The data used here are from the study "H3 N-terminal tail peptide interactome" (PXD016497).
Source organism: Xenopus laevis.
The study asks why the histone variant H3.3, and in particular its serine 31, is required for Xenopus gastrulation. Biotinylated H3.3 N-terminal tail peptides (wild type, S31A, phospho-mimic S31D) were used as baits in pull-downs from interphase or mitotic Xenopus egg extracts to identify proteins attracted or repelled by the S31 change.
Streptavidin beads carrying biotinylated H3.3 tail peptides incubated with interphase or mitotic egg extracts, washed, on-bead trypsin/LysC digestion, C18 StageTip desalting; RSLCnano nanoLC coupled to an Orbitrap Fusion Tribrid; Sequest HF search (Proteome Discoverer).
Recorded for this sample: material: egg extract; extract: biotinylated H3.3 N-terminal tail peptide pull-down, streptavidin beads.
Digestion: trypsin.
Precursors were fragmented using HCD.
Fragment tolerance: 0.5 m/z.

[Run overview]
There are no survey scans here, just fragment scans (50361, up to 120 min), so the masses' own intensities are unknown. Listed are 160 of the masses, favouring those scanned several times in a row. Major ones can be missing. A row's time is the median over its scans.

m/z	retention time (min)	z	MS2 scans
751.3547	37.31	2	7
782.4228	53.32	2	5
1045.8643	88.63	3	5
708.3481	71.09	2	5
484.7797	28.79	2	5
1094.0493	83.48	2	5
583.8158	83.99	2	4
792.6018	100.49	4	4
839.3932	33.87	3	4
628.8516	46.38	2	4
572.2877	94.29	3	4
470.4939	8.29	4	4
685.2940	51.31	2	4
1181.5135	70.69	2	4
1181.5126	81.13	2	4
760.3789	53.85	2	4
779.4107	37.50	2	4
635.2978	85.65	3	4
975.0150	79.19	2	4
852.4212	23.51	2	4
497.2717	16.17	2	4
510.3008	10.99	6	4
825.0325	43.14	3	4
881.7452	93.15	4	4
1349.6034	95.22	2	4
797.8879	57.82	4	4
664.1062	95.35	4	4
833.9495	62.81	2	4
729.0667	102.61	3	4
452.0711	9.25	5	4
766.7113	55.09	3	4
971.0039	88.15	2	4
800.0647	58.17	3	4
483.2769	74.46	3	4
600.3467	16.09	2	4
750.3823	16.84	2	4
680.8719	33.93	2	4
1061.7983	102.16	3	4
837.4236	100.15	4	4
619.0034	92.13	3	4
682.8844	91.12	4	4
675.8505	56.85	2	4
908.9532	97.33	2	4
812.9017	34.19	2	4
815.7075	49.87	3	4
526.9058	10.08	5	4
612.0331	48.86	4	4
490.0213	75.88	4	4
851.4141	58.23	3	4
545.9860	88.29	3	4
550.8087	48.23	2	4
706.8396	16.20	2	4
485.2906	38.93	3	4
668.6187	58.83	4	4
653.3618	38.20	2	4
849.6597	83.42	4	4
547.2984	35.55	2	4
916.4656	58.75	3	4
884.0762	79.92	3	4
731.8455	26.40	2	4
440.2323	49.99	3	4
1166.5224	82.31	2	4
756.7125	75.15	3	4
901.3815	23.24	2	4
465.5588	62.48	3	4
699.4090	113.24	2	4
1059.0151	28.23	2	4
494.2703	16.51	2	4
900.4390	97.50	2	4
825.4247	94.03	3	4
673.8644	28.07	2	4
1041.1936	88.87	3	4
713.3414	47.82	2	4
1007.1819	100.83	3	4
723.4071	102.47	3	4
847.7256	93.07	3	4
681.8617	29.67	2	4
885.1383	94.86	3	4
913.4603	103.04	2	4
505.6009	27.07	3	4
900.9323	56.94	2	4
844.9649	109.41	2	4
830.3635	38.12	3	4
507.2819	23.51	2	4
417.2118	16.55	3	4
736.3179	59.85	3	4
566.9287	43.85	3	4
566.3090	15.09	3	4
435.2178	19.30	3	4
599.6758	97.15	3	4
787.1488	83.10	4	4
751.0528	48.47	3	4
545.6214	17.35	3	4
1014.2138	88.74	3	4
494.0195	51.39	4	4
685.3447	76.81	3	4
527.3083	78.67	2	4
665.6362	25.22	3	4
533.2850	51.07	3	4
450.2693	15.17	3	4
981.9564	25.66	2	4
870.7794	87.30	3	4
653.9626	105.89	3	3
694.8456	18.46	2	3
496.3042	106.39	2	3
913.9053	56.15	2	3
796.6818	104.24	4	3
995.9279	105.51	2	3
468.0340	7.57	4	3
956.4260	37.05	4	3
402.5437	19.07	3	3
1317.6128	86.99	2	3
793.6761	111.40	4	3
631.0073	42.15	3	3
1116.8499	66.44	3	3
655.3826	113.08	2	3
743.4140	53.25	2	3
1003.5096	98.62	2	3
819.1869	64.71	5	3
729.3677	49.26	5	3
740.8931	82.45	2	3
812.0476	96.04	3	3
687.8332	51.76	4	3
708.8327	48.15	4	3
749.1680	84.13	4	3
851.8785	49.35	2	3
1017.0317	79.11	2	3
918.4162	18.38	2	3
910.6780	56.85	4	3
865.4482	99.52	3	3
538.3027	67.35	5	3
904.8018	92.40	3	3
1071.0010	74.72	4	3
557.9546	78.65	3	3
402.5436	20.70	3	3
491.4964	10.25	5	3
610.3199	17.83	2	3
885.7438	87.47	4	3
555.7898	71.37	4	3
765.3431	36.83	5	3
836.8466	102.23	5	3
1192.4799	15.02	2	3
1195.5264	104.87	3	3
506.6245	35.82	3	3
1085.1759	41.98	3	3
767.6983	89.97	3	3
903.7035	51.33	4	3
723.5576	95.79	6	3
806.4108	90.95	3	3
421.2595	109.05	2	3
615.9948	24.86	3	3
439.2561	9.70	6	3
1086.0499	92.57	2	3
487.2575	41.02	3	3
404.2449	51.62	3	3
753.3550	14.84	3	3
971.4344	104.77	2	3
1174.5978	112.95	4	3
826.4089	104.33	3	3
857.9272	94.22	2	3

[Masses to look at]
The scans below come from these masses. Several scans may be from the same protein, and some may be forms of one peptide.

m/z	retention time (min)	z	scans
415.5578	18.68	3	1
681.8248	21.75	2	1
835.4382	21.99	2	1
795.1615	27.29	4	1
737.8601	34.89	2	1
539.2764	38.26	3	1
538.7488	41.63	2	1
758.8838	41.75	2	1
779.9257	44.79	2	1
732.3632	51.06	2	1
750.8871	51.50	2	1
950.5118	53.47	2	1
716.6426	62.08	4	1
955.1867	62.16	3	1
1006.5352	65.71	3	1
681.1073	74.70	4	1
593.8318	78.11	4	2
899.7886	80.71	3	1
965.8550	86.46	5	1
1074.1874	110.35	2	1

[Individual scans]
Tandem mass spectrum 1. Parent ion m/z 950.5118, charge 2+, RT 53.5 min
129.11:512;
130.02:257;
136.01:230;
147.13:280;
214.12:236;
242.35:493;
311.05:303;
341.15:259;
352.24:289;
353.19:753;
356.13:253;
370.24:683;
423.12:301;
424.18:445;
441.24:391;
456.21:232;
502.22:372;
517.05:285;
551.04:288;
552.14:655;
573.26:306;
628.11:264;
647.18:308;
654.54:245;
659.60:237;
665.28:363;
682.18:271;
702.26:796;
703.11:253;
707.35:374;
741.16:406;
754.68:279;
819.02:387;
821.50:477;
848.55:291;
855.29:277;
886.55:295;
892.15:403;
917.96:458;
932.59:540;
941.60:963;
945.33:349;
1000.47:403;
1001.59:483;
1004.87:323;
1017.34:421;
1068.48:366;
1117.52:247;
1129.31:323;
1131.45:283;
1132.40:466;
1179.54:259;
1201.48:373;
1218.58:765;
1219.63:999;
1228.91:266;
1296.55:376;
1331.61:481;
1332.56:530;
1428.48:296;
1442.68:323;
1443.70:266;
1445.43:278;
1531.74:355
Marked peaks:
y1	147.13
y4	502.22
y6	702.26
y9	1017.34
y10	1131.45
y11	1218.58
y12	1331.61
y16++	886.55
b3	370.24
b4	441.24
b6	682.18
y1-H2O	129.11
b3-H2O	352.24
b3-NH3	353.19
b4-H2O	423.12
b4-NH3	424.18
b5-NH3	552.14
b6-NH3	665.28
a2	214.12
a6	654.54
precursor-H2O++	941.60
y6 isotope	703.11
Interpretation: QLQAQISNSEVTVNQLK, almost certain
Protein: Early endosome antigen 1 isoform X1 (eea1.S, A0A1L8GUQ2)

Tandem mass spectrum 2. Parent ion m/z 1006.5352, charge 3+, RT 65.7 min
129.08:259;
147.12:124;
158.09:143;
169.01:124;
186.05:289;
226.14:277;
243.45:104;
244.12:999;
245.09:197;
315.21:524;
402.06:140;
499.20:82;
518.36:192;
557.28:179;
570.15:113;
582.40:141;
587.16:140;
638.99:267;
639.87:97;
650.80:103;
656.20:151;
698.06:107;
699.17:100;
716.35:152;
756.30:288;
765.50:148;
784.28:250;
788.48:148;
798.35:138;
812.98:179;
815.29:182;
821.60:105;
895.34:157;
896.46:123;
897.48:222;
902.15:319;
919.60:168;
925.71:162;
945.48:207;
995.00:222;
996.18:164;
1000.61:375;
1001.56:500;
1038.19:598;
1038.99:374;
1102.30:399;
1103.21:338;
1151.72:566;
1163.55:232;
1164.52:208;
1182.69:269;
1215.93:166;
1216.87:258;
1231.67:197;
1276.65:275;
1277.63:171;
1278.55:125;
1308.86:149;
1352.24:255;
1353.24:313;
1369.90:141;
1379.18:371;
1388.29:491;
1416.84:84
Marked peaks:
y1	147.12
y2	244.12
y3	315.21
y5	557.28
y6	656.20
y7	784.28
y8	897.48
y10	1163.55
y10++	582.40
y11	1276.65
y11++	638.99
y14++	788.48
y16++	895.34
y19++	1038.19
y20++	1102.30
y21++	1151.72
y24++	1308.86
y26++	1416.84
b2	186.05
b4	402.06
b6	587.16
b7	716.35
b8	815.29
b15++	765.50
b26+++	925.71
y1-H2O	129.08
y2-H2O	226.14
b2-NH3	169.01
b5-NH3	499.20
b6-NH3	570.15
b8-NH3	798.35
b15-H2O++	756.30
b16-H2O++	812.98
y25+++ or b25+++	902.15
y25++ or b25++	1352.24
b26-H2O++ or b26-NH3++	1379.18
y10 isotope	1164.52
y11 isotope	1277.63
Interpretation: NAESNAEVKGLDVDSLVIEHIQVNKAPK, almost certain
Protein: Large ribosomal subunit protein uL22 (rpl17.L, Q7ZY53)

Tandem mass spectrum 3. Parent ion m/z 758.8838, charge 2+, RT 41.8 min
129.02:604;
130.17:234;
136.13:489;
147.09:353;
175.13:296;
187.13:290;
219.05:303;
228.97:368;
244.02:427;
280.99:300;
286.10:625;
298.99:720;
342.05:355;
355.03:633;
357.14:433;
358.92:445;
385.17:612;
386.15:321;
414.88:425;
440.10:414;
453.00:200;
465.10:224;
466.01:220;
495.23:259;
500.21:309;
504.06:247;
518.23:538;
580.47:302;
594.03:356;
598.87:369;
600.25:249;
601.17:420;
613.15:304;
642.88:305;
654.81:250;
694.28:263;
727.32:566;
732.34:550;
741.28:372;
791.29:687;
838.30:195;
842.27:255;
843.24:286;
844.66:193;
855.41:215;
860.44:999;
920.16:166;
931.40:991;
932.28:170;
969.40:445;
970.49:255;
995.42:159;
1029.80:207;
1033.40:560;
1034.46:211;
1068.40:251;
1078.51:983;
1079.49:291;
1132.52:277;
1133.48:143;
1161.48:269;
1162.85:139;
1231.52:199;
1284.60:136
Marked peaks:
y1	175.13
y6	694.28
y7	791.29
y9	1033.40
y10	1132.52
y11	1231.52
b3	286.10
b4	385.17
a2	129.02
y9 isotope	1034.46
y10 isotope	1133.48
Interpretation: VGEVVNQPMM(ox)VAAR, about even; alternatively VGEVVNQPM(ox)MVAAR, less likely
The doubt is over which residue is modified.
Protein: Vinculin (vcl.S, A0A8J0U1K5)

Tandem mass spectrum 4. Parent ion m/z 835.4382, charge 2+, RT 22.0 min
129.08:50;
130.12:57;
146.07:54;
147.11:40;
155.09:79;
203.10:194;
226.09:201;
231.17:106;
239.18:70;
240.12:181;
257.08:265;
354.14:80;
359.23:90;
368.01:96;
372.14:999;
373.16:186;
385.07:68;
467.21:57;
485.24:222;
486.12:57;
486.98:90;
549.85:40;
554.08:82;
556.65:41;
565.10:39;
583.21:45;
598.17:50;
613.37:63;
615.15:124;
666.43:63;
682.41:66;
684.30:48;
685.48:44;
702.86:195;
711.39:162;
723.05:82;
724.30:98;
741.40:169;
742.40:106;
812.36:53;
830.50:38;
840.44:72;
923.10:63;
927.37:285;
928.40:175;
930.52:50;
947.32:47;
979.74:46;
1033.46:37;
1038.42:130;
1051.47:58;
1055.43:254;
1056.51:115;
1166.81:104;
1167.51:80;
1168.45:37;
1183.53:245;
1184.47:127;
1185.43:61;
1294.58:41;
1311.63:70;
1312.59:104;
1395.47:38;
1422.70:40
Marked peaks:
y3	372.14
y4	485.24
y5	613.37
y6	741.40
y7	840.44
y8	927.37
y9	1055.43
y10	1183.53
y11	1311.63
b2	231.17
b3	359.23
b4	486.98
b5	615.15
b7	830.50
b12	1395.47
y1-H2O	129.08
y1-NH3	130.12
y2-H2O	257.08
y3-H2O	354.14
y4-H2O	467.21
y6-NH3	724.30
y9-NH3	1038.42
y11-NH3	1294.58
y12-NH3	1422.70
y12-H2O++	711.39
b5-NH3	598.17
b7-H2O	812.36
b10-H2O	1167.51
a2	203.10
y3 isotope	373.16
y4 isotope	486.12
y6 isotope	742.40
y8 isotope	928.40
y9 isotope	1056.51
y10 isotope	1184.47
Interpretation: VMQQQQSVQQLPQK, almost certain
Protein: Splicing factor 3A subunit 1 (sf3a1.L, Q6GPA9)

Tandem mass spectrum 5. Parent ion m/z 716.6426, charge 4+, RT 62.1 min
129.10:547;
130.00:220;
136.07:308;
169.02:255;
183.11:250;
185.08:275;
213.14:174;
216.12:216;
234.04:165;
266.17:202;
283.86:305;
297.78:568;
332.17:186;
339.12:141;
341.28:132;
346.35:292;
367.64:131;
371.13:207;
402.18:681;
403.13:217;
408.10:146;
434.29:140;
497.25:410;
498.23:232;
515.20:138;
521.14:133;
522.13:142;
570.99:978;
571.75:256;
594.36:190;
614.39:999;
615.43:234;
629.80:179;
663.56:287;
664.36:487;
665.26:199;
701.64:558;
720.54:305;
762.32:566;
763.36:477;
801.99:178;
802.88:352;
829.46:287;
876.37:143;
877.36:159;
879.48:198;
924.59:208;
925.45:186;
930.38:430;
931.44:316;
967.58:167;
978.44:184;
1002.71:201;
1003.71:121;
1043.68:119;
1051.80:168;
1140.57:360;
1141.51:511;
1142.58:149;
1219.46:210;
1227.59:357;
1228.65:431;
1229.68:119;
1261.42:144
Marked peaks:
y2	234.04
y4	402.18
y5	515.20
y8	829.46
y11	1140.57
y11++	570.99
y12	1227.59
y12++	614.39
y14++	720.54
y15++	801.99
y20++	1051.80
y20+++	701.64
b5	497.25
b6	594.36
b6++	297.78
b7++	346.35
b8	762.32
b13	1261.42
y1-H2O	129.10
y2-H2O	216.12
y9 or b10	930.38
y18++ or b19++	967.58
immonium Y	136.07
y4 isotope	403.13
Interpretation: ASKPLPPAPASDEYLVSPITGEKIPASK, almost certain
Protein: Splicing factor 3A subunit 1 (sf3a1.L, Q6GPA9)

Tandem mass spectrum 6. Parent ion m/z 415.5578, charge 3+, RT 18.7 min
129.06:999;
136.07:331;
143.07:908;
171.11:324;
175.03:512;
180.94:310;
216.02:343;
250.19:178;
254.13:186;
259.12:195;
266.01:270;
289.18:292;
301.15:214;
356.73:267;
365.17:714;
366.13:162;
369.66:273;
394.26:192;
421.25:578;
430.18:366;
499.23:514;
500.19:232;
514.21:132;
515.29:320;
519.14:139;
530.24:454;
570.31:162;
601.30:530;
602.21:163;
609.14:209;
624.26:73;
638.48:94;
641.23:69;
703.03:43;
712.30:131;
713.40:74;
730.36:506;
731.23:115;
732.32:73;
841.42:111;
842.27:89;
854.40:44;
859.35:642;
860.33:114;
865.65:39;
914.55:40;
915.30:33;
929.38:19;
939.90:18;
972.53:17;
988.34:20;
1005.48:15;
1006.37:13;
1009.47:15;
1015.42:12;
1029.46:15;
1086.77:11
Marked peaks:
y1	175.03
y2	289.18
y4	530.24
y5	601.30
y5++	301.15
y6	730.36
y7	859.35
y7++	430.18
y8	972.53
y9	1029.46
y9++	515.29
b2	216.02
y6-H2O	712.30
y6-H2O++	356.73
y7-H2O	841.42
y10-H2O++	570.31
y5 isotope	602.21
y6-H2O isotope	713.40
y6 isotope	731.23
y7 isotope	860.33
Interpretation: SQGIEEALKNR, almost certain
Protein: Vinculin (vcl.S, A0A8J0U1K5)

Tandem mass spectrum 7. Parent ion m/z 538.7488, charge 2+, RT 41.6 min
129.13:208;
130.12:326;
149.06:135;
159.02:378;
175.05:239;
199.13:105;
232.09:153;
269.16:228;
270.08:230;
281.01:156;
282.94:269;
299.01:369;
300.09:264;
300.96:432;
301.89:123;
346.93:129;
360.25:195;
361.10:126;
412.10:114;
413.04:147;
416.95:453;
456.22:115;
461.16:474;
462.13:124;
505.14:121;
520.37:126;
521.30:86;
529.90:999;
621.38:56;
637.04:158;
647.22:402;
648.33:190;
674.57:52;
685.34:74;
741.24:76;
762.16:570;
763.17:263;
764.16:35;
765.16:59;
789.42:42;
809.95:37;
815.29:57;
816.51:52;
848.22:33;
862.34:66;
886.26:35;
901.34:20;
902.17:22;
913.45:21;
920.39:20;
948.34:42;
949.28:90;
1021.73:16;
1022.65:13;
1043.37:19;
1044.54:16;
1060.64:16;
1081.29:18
Marked peaks:
y1	175.05
y2	232.09
y3	360.25
y4	461.16
y5	647.22
y6	762.16
y7	948.34
b7	902.17
b3-H2O	412.10
b3-NH3	413.04
precursor-H2O++	529.90
immonium W	159.02
y4 isotope	462.13
y5 isotope	648.33
y6 isotope	763.17
Interpretation: QWDWTQGR, almost certain
Protein: Large ribosomal subunit protein uL22 (rpl17.L, Q7ZY53)

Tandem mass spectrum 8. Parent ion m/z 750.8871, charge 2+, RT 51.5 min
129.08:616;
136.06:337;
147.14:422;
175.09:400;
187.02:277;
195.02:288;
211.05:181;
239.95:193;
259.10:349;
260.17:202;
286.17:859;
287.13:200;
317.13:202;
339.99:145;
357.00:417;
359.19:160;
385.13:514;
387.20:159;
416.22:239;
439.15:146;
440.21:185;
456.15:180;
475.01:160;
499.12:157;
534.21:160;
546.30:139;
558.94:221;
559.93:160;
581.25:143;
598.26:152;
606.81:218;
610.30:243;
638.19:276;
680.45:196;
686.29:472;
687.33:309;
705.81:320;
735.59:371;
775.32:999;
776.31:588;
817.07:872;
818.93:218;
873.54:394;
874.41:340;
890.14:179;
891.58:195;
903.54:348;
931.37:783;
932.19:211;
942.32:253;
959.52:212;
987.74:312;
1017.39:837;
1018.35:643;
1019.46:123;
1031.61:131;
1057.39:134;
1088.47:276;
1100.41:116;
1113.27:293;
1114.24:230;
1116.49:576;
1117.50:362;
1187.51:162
Marked peaks:
y1	175.09
y3	317.13
y4	416.22
y7	775.32
y8	903.54
y9	1017.39
y10	1116.49
y10++	558.94
b3	286.17
b4	385.13
b6	598.26
b6-NH3	581.25
a2	129.08
a5	456.15
y7 isotope	776.31
y9 isotope	1018.35
y10 isotope	1117.50
Interpretation: VGEVVNQPMMVAAR, almost certain
Protein: Vinculin (vcl.S, A0A8J0U1K5)

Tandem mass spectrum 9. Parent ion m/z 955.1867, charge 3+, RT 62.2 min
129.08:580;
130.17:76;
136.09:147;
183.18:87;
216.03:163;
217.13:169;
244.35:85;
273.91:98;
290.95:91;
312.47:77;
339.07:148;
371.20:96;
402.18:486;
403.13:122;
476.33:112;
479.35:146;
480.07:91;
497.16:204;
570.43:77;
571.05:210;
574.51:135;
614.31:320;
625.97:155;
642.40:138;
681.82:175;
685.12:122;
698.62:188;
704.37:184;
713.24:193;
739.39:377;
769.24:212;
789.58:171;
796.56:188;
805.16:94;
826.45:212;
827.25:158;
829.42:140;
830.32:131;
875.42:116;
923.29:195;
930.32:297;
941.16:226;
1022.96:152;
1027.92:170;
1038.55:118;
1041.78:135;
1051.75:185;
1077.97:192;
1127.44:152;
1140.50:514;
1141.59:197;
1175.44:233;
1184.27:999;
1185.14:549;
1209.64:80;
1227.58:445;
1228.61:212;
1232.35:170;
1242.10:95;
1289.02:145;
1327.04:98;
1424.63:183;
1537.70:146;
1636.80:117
The same neutral mass as scan 5, at another charge and at about the same time. The peaks in common include scan 5's b5, y4, y8, y11, y11++, y12, y12++ and y20++.
Marked peaks:
y4	402.18
y8	829.42
y11	1140.50
y11++	571.05
y12	1227.58
y12++	614.31
y20++	1051.75
y23++	1184.27
y25++	1289.02
b5	497.16
b14	1424.63
b14++	713.24
b15	1537.70
b15++	769.24
b16	1636.80
y1-H2O	129.08
y2-H2O	216.03
y12-H2O	1209.64
y21-H2O++	1077.97
b5-NH3	480.07
y9 or b10	930.32
immonium Y	136.09
y4 isotope	403.13
y11 isotope	1141.59
y12 isotope	1228.61
Interpretation: ASKPLPPAPASDEYLVSPITGEKIPASK, highly likely
Protein: Splicing factor 3A subunit 1 (sf3a1.L, Q6GPA9)

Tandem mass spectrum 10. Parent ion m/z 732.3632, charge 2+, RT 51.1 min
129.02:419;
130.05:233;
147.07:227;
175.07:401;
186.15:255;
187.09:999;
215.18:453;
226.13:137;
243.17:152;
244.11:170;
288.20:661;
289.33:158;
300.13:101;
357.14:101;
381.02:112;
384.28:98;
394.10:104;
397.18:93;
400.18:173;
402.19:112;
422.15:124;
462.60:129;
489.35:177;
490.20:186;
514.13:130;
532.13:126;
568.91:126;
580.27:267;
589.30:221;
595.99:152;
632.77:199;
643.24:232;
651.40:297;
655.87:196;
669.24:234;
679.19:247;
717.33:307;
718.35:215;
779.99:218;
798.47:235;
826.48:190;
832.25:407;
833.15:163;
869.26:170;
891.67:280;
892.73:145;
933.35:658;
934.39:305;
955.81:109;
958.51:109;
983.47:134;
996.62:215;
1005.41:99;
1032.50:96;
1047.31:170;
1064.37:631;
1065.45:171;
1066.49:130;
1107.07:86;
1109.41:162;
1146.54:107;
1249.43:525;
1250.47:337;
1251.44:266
Marked peaks:
y1	175.07
y2	288.20
y4	490.20
y5	589.30
y6	717.33
y7	832.25
y8	933.35
y9	1064.37
y11	1249.43
b2	215.18
b4	400.18
b5-NH3	514.13
a2	187.09
a3	244.11
y7 isotope	833.15
y8 isotope	934.39
y9 isotope	1065.45
y11 isotope	1250.47
Interpretation: TLGQMTDQVSDLR, almost certain
Protein: Vinculin (vcl.S, A0A8J0U1K5)

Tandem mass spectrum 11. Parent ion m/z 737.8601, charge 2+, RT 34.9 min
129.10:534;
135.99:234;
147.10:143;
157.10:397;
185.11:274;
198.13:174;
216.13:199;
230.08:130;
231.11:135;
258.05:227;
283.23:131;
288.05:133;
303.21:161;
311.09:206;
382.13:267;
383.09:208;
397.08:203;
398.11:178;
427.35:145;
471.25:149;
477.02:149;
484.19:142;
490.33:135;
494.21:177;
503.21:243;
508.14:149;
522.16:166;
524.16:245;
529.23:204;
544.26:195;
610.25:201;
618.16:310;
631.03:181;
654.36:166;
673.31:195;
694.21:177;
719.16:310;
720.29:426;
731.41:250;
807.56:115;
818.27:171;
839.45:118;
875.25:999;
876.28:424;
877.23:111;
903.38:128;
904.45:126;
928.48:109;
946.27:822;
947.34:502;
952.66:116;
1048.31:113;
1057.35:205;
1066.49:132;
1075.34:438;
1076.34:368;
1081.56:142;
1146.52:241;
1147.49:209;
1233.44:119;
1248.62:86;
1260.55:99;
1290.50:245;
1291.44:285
Marked peaks:
y3	303.21
y5	503.21
y6	618.16
y7	731.41
y8	818.27
y9	875.25
y10	946.27
y11	1075.34
y12	1146.52
y13	1233.44
y14	1290.50
b2	185.11
b6	529.23
y11-H2O	1057.35
b4-H2O	311.09
b5-H2O	382.13
b10-H2O	839.45
a2	157.10
y9 isotope	876.28
y10 isotope	947.34
y11 isotope	1076.34
y12 isotope	1147.49
Interpretation: ALGSAEAGSLDEAAGR, almost certain
Protein: Tubulin-specific chaperone C (tbcc.L, A0A1L8G690)

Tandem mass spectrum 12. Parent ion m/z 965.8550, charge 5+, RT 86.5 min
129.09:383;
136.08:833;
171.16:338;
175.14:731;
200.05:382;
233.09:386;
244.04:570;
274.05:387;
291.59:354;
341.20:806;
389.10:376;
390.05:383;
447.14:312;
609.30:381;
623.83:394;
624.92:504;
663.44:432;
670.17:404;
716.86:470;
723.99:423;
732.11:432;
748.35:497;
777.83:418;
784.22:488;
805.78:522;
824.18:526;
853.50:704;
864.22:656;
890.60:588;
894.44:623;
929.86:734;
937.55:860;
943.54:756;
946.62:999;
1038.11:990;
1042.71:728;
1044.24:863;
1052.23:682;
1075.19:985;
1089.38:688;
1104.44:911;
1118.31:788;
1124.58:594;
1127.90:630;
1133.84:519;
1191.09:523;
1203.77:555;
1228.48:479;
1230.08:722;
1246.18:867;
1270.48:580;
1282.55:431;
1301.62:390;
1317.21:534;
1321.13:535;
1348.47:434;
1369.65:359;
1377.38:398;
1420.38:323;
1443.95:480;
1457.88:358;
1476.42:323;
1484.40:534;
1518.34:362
Marked peaks: none made
Interpretation: no reliable match

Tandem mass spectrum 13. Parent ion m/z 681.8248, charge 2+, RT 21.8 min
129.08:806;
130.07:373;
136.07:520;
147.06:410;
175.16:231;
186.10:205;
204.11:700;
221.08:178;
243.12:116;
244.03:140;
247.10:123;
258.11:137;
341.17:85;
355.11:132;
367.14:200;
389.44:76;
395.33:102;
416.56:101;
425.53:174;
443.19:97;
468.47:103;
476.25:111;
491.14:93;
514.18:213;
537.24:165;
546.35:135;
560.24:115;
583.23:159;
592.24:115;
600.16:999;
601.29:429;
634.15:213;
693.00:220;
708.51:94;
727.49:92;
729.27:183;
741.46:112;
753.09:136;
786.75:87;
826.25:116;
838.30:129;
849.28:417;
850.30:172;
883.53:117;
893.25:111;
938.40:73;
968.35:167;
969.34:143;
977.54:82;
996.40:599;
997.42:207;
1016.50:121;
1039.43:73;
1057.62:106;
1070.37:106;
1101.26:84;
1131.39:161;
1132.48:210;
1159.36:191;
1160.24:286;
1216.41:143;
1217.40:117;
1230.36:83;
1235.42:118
Marked peaks:
y1	147.06
y2	204.11
y3	367.14
y4	514.18
y6	729.27
b6	634.15
b8	849.28
b9	996.40
b10	1159.36
b11	1216.41
y1-H2O	129.08
y2-H2O	186.10
y7-H2O	826.25
y9-H2O	1039.43
a5	491.14
a9	968.35
immonium Y	136.07
b8 isotope	850.30
b9 isotope	997.42
b11 isotope	1217.40
Interpretation: ASFRGDTNFYGK, almost certain
Protein: Methylmalonate-semialdehyde/malonate-semialdehyde dehydrogenase [acylating], mitochondrial (aldh6a1.L, Q2VPL8)

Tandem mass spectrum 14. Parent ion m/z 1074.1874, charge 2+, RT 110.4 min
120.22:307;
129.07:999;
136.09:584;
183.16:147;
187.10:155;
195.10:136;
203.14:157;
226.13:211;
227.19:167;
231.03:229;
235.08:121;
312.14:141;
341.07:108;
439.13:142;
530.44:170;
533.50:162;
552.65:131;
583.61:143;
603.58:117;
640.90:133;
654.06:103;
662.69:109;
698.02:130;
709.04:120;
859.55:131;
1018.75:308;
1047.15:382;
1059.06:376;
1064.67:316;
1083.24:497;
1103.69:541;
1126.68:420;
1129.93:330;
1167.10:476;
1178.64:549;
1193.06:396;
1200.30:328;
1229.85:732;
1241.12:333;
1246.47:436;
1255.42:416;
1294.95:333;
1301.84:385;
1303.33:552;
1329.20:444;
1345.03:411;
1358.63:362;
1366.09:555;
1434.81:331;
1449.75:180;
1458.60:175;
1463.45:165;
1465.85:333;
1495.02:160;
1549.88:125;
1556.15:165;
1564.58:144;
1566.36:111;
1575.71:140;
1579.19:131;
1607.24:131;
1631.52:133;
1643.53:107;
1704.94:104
Marked peaks: none made
Interpretation: no peptide assigned

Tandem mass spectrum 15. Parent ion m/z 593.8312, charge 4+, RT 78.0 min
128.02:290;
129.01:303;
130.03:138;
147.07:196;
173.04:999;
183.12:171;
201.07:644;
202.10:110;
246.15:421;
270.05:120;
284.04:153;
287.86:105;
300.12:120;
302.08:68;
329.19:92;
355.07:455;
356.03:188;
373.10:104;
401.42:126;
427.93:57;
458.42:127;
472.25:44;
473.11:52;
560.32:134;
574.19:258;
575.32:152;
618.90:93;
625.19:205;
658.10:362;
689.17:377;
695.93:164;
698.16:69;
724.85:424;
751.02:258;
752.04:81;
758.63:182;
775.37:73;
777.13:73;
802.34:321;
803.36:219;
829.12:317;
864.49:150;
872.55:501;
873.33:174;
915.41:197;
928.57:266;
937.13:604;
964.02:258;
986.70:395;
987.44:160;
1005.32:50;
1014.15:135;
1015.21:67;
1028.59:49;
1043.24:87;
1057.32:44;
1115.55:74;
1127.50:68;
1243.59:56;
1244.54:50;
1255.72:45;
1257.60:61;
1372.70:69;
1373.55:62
Marked peaks:
y1	147.07
y2	246.15
y5	574.19
y5++	287.86
y6	689.17
y7	802.34
y8	915.41
y9	1028.59
y10	1115.55
y12	1243.59
y13	1372.70
y14++	751.02
y16++	829.12
y17++	872.55
y18++	937.13
y18+++	625.19
y19++	986.70
y19+++	658.10
y20++	1043.24
y20+++	695.93
y21+++	724.85
y22+++	758.63
b2	201.07
b13	1257.60
b19++	928.57
y1-H2O	129.01
b2-H2O	183.12
b3-H2O	270.05
a2	173.04
a5	472.25
y8++ or y13+++	458.42
y12 isotope	1244.54
y13 isotope	1373.55
Interpretation: VTSLVESGVKEGASLLLDGRDVK, almost certain
Protein: Methylmalonate-semialdehyde/malonate-semialdehyde dehydrogenase [acylating], mitochondrial (aldh6a1.L, Q2VPL8)

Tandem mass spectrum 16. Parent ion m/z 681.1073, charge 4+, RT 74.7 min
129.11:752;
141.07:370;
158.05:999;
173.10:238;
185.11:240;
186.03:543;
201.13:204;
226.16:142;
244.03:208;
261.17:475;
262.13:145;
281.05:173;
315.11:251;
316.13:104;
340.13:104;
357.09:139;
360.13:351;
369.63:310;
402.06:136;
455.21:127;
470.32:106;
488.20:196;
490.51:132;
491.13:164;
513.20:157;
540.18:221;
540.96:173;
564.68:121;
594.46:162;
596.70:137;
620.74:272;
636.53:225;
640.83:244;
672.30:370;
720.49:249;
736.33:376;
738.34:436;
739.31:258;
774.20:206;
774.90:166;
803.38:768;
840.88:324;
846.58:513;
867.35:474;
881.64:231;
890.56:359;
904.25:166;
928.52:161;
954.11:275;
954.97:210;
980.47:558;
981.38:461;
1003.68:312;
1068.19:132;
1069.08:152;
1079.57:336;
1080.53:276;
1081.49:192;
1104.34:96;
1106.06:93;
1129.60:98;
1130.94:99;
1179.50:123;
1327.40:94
Compared with scan 2, the neutral mass is about 296.18 Da lighter. Recurring here: that scan's b2 and b4. Moved by the same mass: scan 2's y5 to 261.17 (y2 here), y6 to 360.13 (y3 here), y7 to 488.20 (y4 here), y10 to 867.35 (y7 here), y11 to 980.47 (y8 here).
Marked peaks:
y2	261.17
y3	360.13
y4	488.20
y6	738.34
y6++	369.63
y7	867.35
y8	980.47
y9	1079.57
y17++	954.11
y17+++	636.53
y18++	1003.68
y19++	1068.19
y20+++	736.33
y21+++	774.20
y22+++	803.38
b2	186.03
b3	315.11
b4	402.06
y1-H2O	129.11
y2-NH3	244.03
a2	158.05
y6 isotope	739.31
y9 isotope	1080.53
Interpretation: NAESNAEVKGLDVDSLVIEHIQVNK, almost certain
Protein: Large ribosomal subunit protein uL22 (rpl17.L, Q7ZY53)

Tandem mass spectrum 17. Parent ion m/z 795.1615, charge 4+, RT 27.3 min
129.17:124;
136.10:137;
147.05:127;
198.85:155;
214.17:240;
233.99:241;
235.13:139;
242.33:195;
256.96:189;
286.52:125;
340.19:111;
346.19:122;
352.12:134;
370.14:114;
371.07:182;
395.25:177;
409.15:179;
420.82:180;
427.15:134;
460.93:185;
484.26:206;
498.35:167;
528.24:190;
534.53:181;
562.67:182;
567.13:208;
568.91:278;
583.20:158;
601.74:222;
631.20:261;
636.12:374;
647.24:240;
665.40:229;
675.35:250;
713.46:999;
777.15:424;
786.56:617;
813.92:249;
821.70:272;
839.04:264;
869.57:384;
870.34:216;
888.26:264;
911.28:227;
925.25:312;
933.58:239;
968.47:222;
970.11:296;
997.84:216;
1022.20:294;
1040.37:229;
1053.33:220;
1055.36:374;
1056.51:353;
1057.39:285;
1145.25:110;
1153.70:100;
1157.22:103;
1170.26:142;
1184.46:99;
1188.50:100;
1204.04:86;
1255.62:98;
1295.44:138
Marked peaks:
y1	147.05
y2	233.99
y3	371.07
y4	484.26
y8	968.47
y9	1055.36
y9++	528.24
y13++	777.15
b3	370.14
b7	911.28
b8	1040.37
b14++	869.57
b16++	997.84
b19++	1170.26
b3-H2O	352.12
y18+++ or b11++	713.46
b15-H2O++ or b15-NH3++	925.25
Interpretation: QLQQQREEKEQLSLQQQSEINQLHSK, almost certain
Protein: Early endosome antigen 1 isoform X1 (eea1.S, A0A1L8GUQ2)

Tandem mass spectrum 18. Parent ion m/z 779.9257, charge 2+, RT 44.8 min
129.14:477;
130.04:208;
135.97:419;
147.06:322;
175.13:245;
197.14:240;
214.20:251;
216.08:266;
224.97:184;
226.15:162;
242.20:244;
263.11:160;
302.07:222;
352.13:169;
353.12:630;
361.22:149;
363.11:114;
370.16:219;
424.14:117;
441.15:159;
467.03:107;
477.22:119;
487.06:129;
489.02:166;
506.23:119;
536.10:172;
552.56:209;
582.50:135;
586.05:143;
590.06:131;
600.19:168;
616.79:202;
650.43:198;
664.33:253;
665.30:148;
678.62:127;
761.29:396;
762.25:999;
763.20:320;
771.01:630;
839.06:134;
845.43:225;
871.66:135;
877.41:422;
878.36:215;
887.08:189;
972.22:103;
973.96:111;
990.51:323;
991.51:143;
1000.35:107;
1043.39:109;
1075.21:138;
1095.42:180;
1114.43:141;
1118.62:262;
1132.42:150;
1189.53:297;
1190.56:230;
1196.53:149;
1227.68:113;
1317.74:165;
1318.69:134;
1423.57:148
Marked peaks:
y1	147.06
y3	361.22
y8	877.41
y9	990.51
y10	1118.62
y11	1189.53
y12	1317.74
b2	242.20
b3	370.16
b4	441.15
y1-H2O	129.14
b3-H2O	352.13
b3-NH3	353.12
b4-NH3	424.14
b6-H2O	664.33
a2	214.20
precursor-H2O++	771.01
y8 isotope	878.36
y9 isotope	991.51
y11 isotope	1190.56
y12 isotope	1318.69
Interpretation: QLQAQISNSEVTIK, almost certain
Protein: a variant or close relative of Early endosome antigen 1 isoform X1 (eea1.S, A0A1L8GUQ2)

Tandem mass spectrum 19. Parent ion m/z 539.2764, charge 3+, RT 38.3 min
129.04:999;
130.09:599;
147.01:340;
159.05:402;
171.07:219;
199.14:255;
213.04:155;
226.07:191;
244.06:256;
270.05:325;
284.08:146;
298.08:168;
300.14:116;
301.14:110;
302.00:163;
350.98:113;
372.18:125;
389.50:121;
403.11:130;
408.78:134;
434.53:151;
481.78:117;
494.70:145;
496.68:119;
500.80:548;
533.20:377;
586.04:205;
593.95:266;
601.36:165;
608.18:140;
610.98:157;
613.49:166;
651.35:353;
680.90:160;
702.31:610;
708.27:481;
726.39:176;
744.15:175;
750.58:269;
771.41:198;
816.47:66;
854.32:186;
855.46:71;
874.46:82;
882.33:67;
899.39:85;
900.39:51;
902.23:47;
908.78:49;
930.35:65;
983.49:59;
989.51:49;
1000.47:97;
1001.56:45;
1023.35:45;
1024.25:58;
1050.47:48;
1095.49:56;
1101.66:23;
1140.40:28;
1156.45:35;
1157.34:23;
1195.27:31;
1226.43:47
Relative to scan 7, the neutral mass is about 539.32 Da heavier. Recurring here: that scan's b7. Shifted by that mass: scan 7's y2 to 771.41 (y6 here), y3 to 899.39 (y7 here), y4 to 1000.47 (y8 here).
Marked peaks:
y1	147.01
y3	372.18
y6	771.41
y7	899.39
y8	1000.47
y8++	500.80
y9++	593.95
y10++	651.35
y11+++	496.68
b7	902.23
y1-H2O	129.04
y8-NH3	983.49
b2-NH3	298.08
b9-H2O	1226.43
b11-H2O++	726.39
precursor-H2O+++	533.20
immonium W	159.05
y7 isotope	900.39
y8 isotope	1001.56
Interpretation: QWDWTQGRWPKK, almost certain
Protein: Large ribosomal subunit protein uL22 (rpl17.L, Q7ZY53)

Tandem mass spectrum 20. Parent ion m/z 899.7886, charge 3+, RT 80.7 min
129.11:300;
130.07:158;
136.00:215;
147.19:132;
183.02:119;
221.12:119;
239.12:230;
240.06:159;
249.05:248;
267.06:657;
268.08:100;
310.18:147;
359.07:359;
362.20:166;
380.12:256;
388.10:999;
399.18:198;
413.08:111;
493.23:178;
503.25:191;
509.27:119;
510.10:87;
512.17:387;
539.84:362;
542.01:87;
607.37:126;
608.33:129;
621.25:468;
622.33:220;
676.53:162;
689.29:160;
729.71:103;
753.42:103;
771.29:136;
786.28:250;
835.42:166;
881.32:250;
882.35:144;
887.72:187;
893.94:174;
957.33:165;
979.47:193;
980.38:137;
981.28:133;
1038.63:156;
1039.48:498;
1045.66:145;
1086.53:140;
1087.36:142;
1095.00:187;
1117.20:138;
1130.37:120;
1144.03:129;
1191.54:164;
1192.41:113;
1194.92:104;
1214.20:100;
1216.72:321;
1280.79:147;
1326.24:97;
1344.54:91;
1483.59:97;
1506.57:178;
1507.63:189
Marked peaks:
y1	147.19
y2	310.18
y4	509.27
y5	608.33
y6	771.29
y8	957.33
y9	1086.53
y12	1506.57
y17++	1039.48
y21++	1280.79
b2	267.06
b3	380.12
b4	493.23
b5	621.25
b8	979.47
b9++	539.84
b10	1191.54
b12	1483.59
b17++	1045.66
b18++	1095.00
b20++	1194.92
y1-H2O	129.11
b2-H2O	249.05
b3-H2O	362.20
a2	239.12
precursor-H2O+++	893.94
immonium Y	136.00
b5 isotope	622.33
b8 isotope	980.38
b10 isotope	1192.41
y12 isotope	1507.63
Interpretation: HELLQPFNVLYEKEGEYVAQYK, almost certain
Protein: Proliferation-associated protein 2G4 (Pa2g4, Q7ZXR5)

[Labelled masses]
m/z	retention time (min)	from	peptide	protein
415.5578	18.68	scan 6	SQGIEEALKNR	vcl.S
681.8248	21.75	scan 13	ASFRGDTNFYGK	aldh6a1.L
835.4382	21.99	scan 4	VMQQQQSVQQLPQK	sf3a1.L
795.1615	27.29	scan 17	QLQQQREEKEQLSLQQQSEINQLHSK	eea1.S
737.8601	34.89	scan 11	ALGSAEAGSLDEAAGR	tbcc.L
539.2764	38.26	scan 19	QWDWTQGRWPKK	rpl17.L
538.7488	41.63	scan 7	QWDWTQGR	rpl17.L
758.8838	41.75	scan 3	VGEVVNQPMM(ox)VAAR (site uncertain)	vcl.S
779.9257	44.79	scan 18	QLQAQISNSEVTIK	a variant or close relative of eea1.S
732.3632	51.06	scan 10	TLGQMTDQVSDLR	vcl.S
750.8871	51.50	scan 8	VGEVVNQPMMVAAR	vcl.S
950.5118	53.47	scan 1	QLQAQISNSEVTVNQLK	eea1.S
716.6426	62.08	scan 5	ASKPLPPAPASDEYLVSPITGEKIPASK	sf3a1.L
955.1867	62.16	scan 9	ASKPLPPAPASDEYLVSPITGEKIPASK	sf3a1.L
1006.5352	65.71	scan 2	NAESNAEVKGLDVDSLVIEHIQVNKAPK	rpl17.L
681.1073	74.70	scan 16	NAESNAEVKGLDVDSLVIEHIQVNK	rpl17.L
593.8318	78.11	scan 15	VTSLVESGVKEGASLLLDGRDVK	aldh6a1.L
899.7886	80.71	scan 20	HELLQPFNVLYEKEGEYVAQYK	Pa2g4
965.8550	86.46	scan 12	unknown	-
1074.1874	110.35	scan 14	unknown	-

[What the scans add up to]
- Scans 1, 17 and 18: 3 peptides of Early endosome antigen 1 isoform X1 (eea1.S, A0A1L8GUQ2) or of its close relatives.
- Scans 2, 7, 16 and 19: 4 peptides of Large ribosomal subunit protein uL22 (rpl17.L, Q7ZY53). These scans cover residues 78-89 and 100-127 of its 187 residues.
- Scans 3, 6, 8 and 10: 3 peptides of Vinculin (vcl.S, A0A8J0U1K5). These scans cover residues 220-230, 327-339 and 890-903 of its 1145 residues.
- Scans 4, 5 and 9: 2 peptides of Splicing factor 3A subunit 1 (sf3a1.L, Q6GPA9). These scans cover residues 111-124 and 391-418 of its 802 residues.
- Scans 13 and 15: 2 peptides of Methylmalonate-semialdehyde/malonate-semialdehyde dehydrogenase [acylating], mitochondrial (aldh6a1.L, Q2VPL8). These scans cover residues 355-377 and 477-488 of its 523 residues.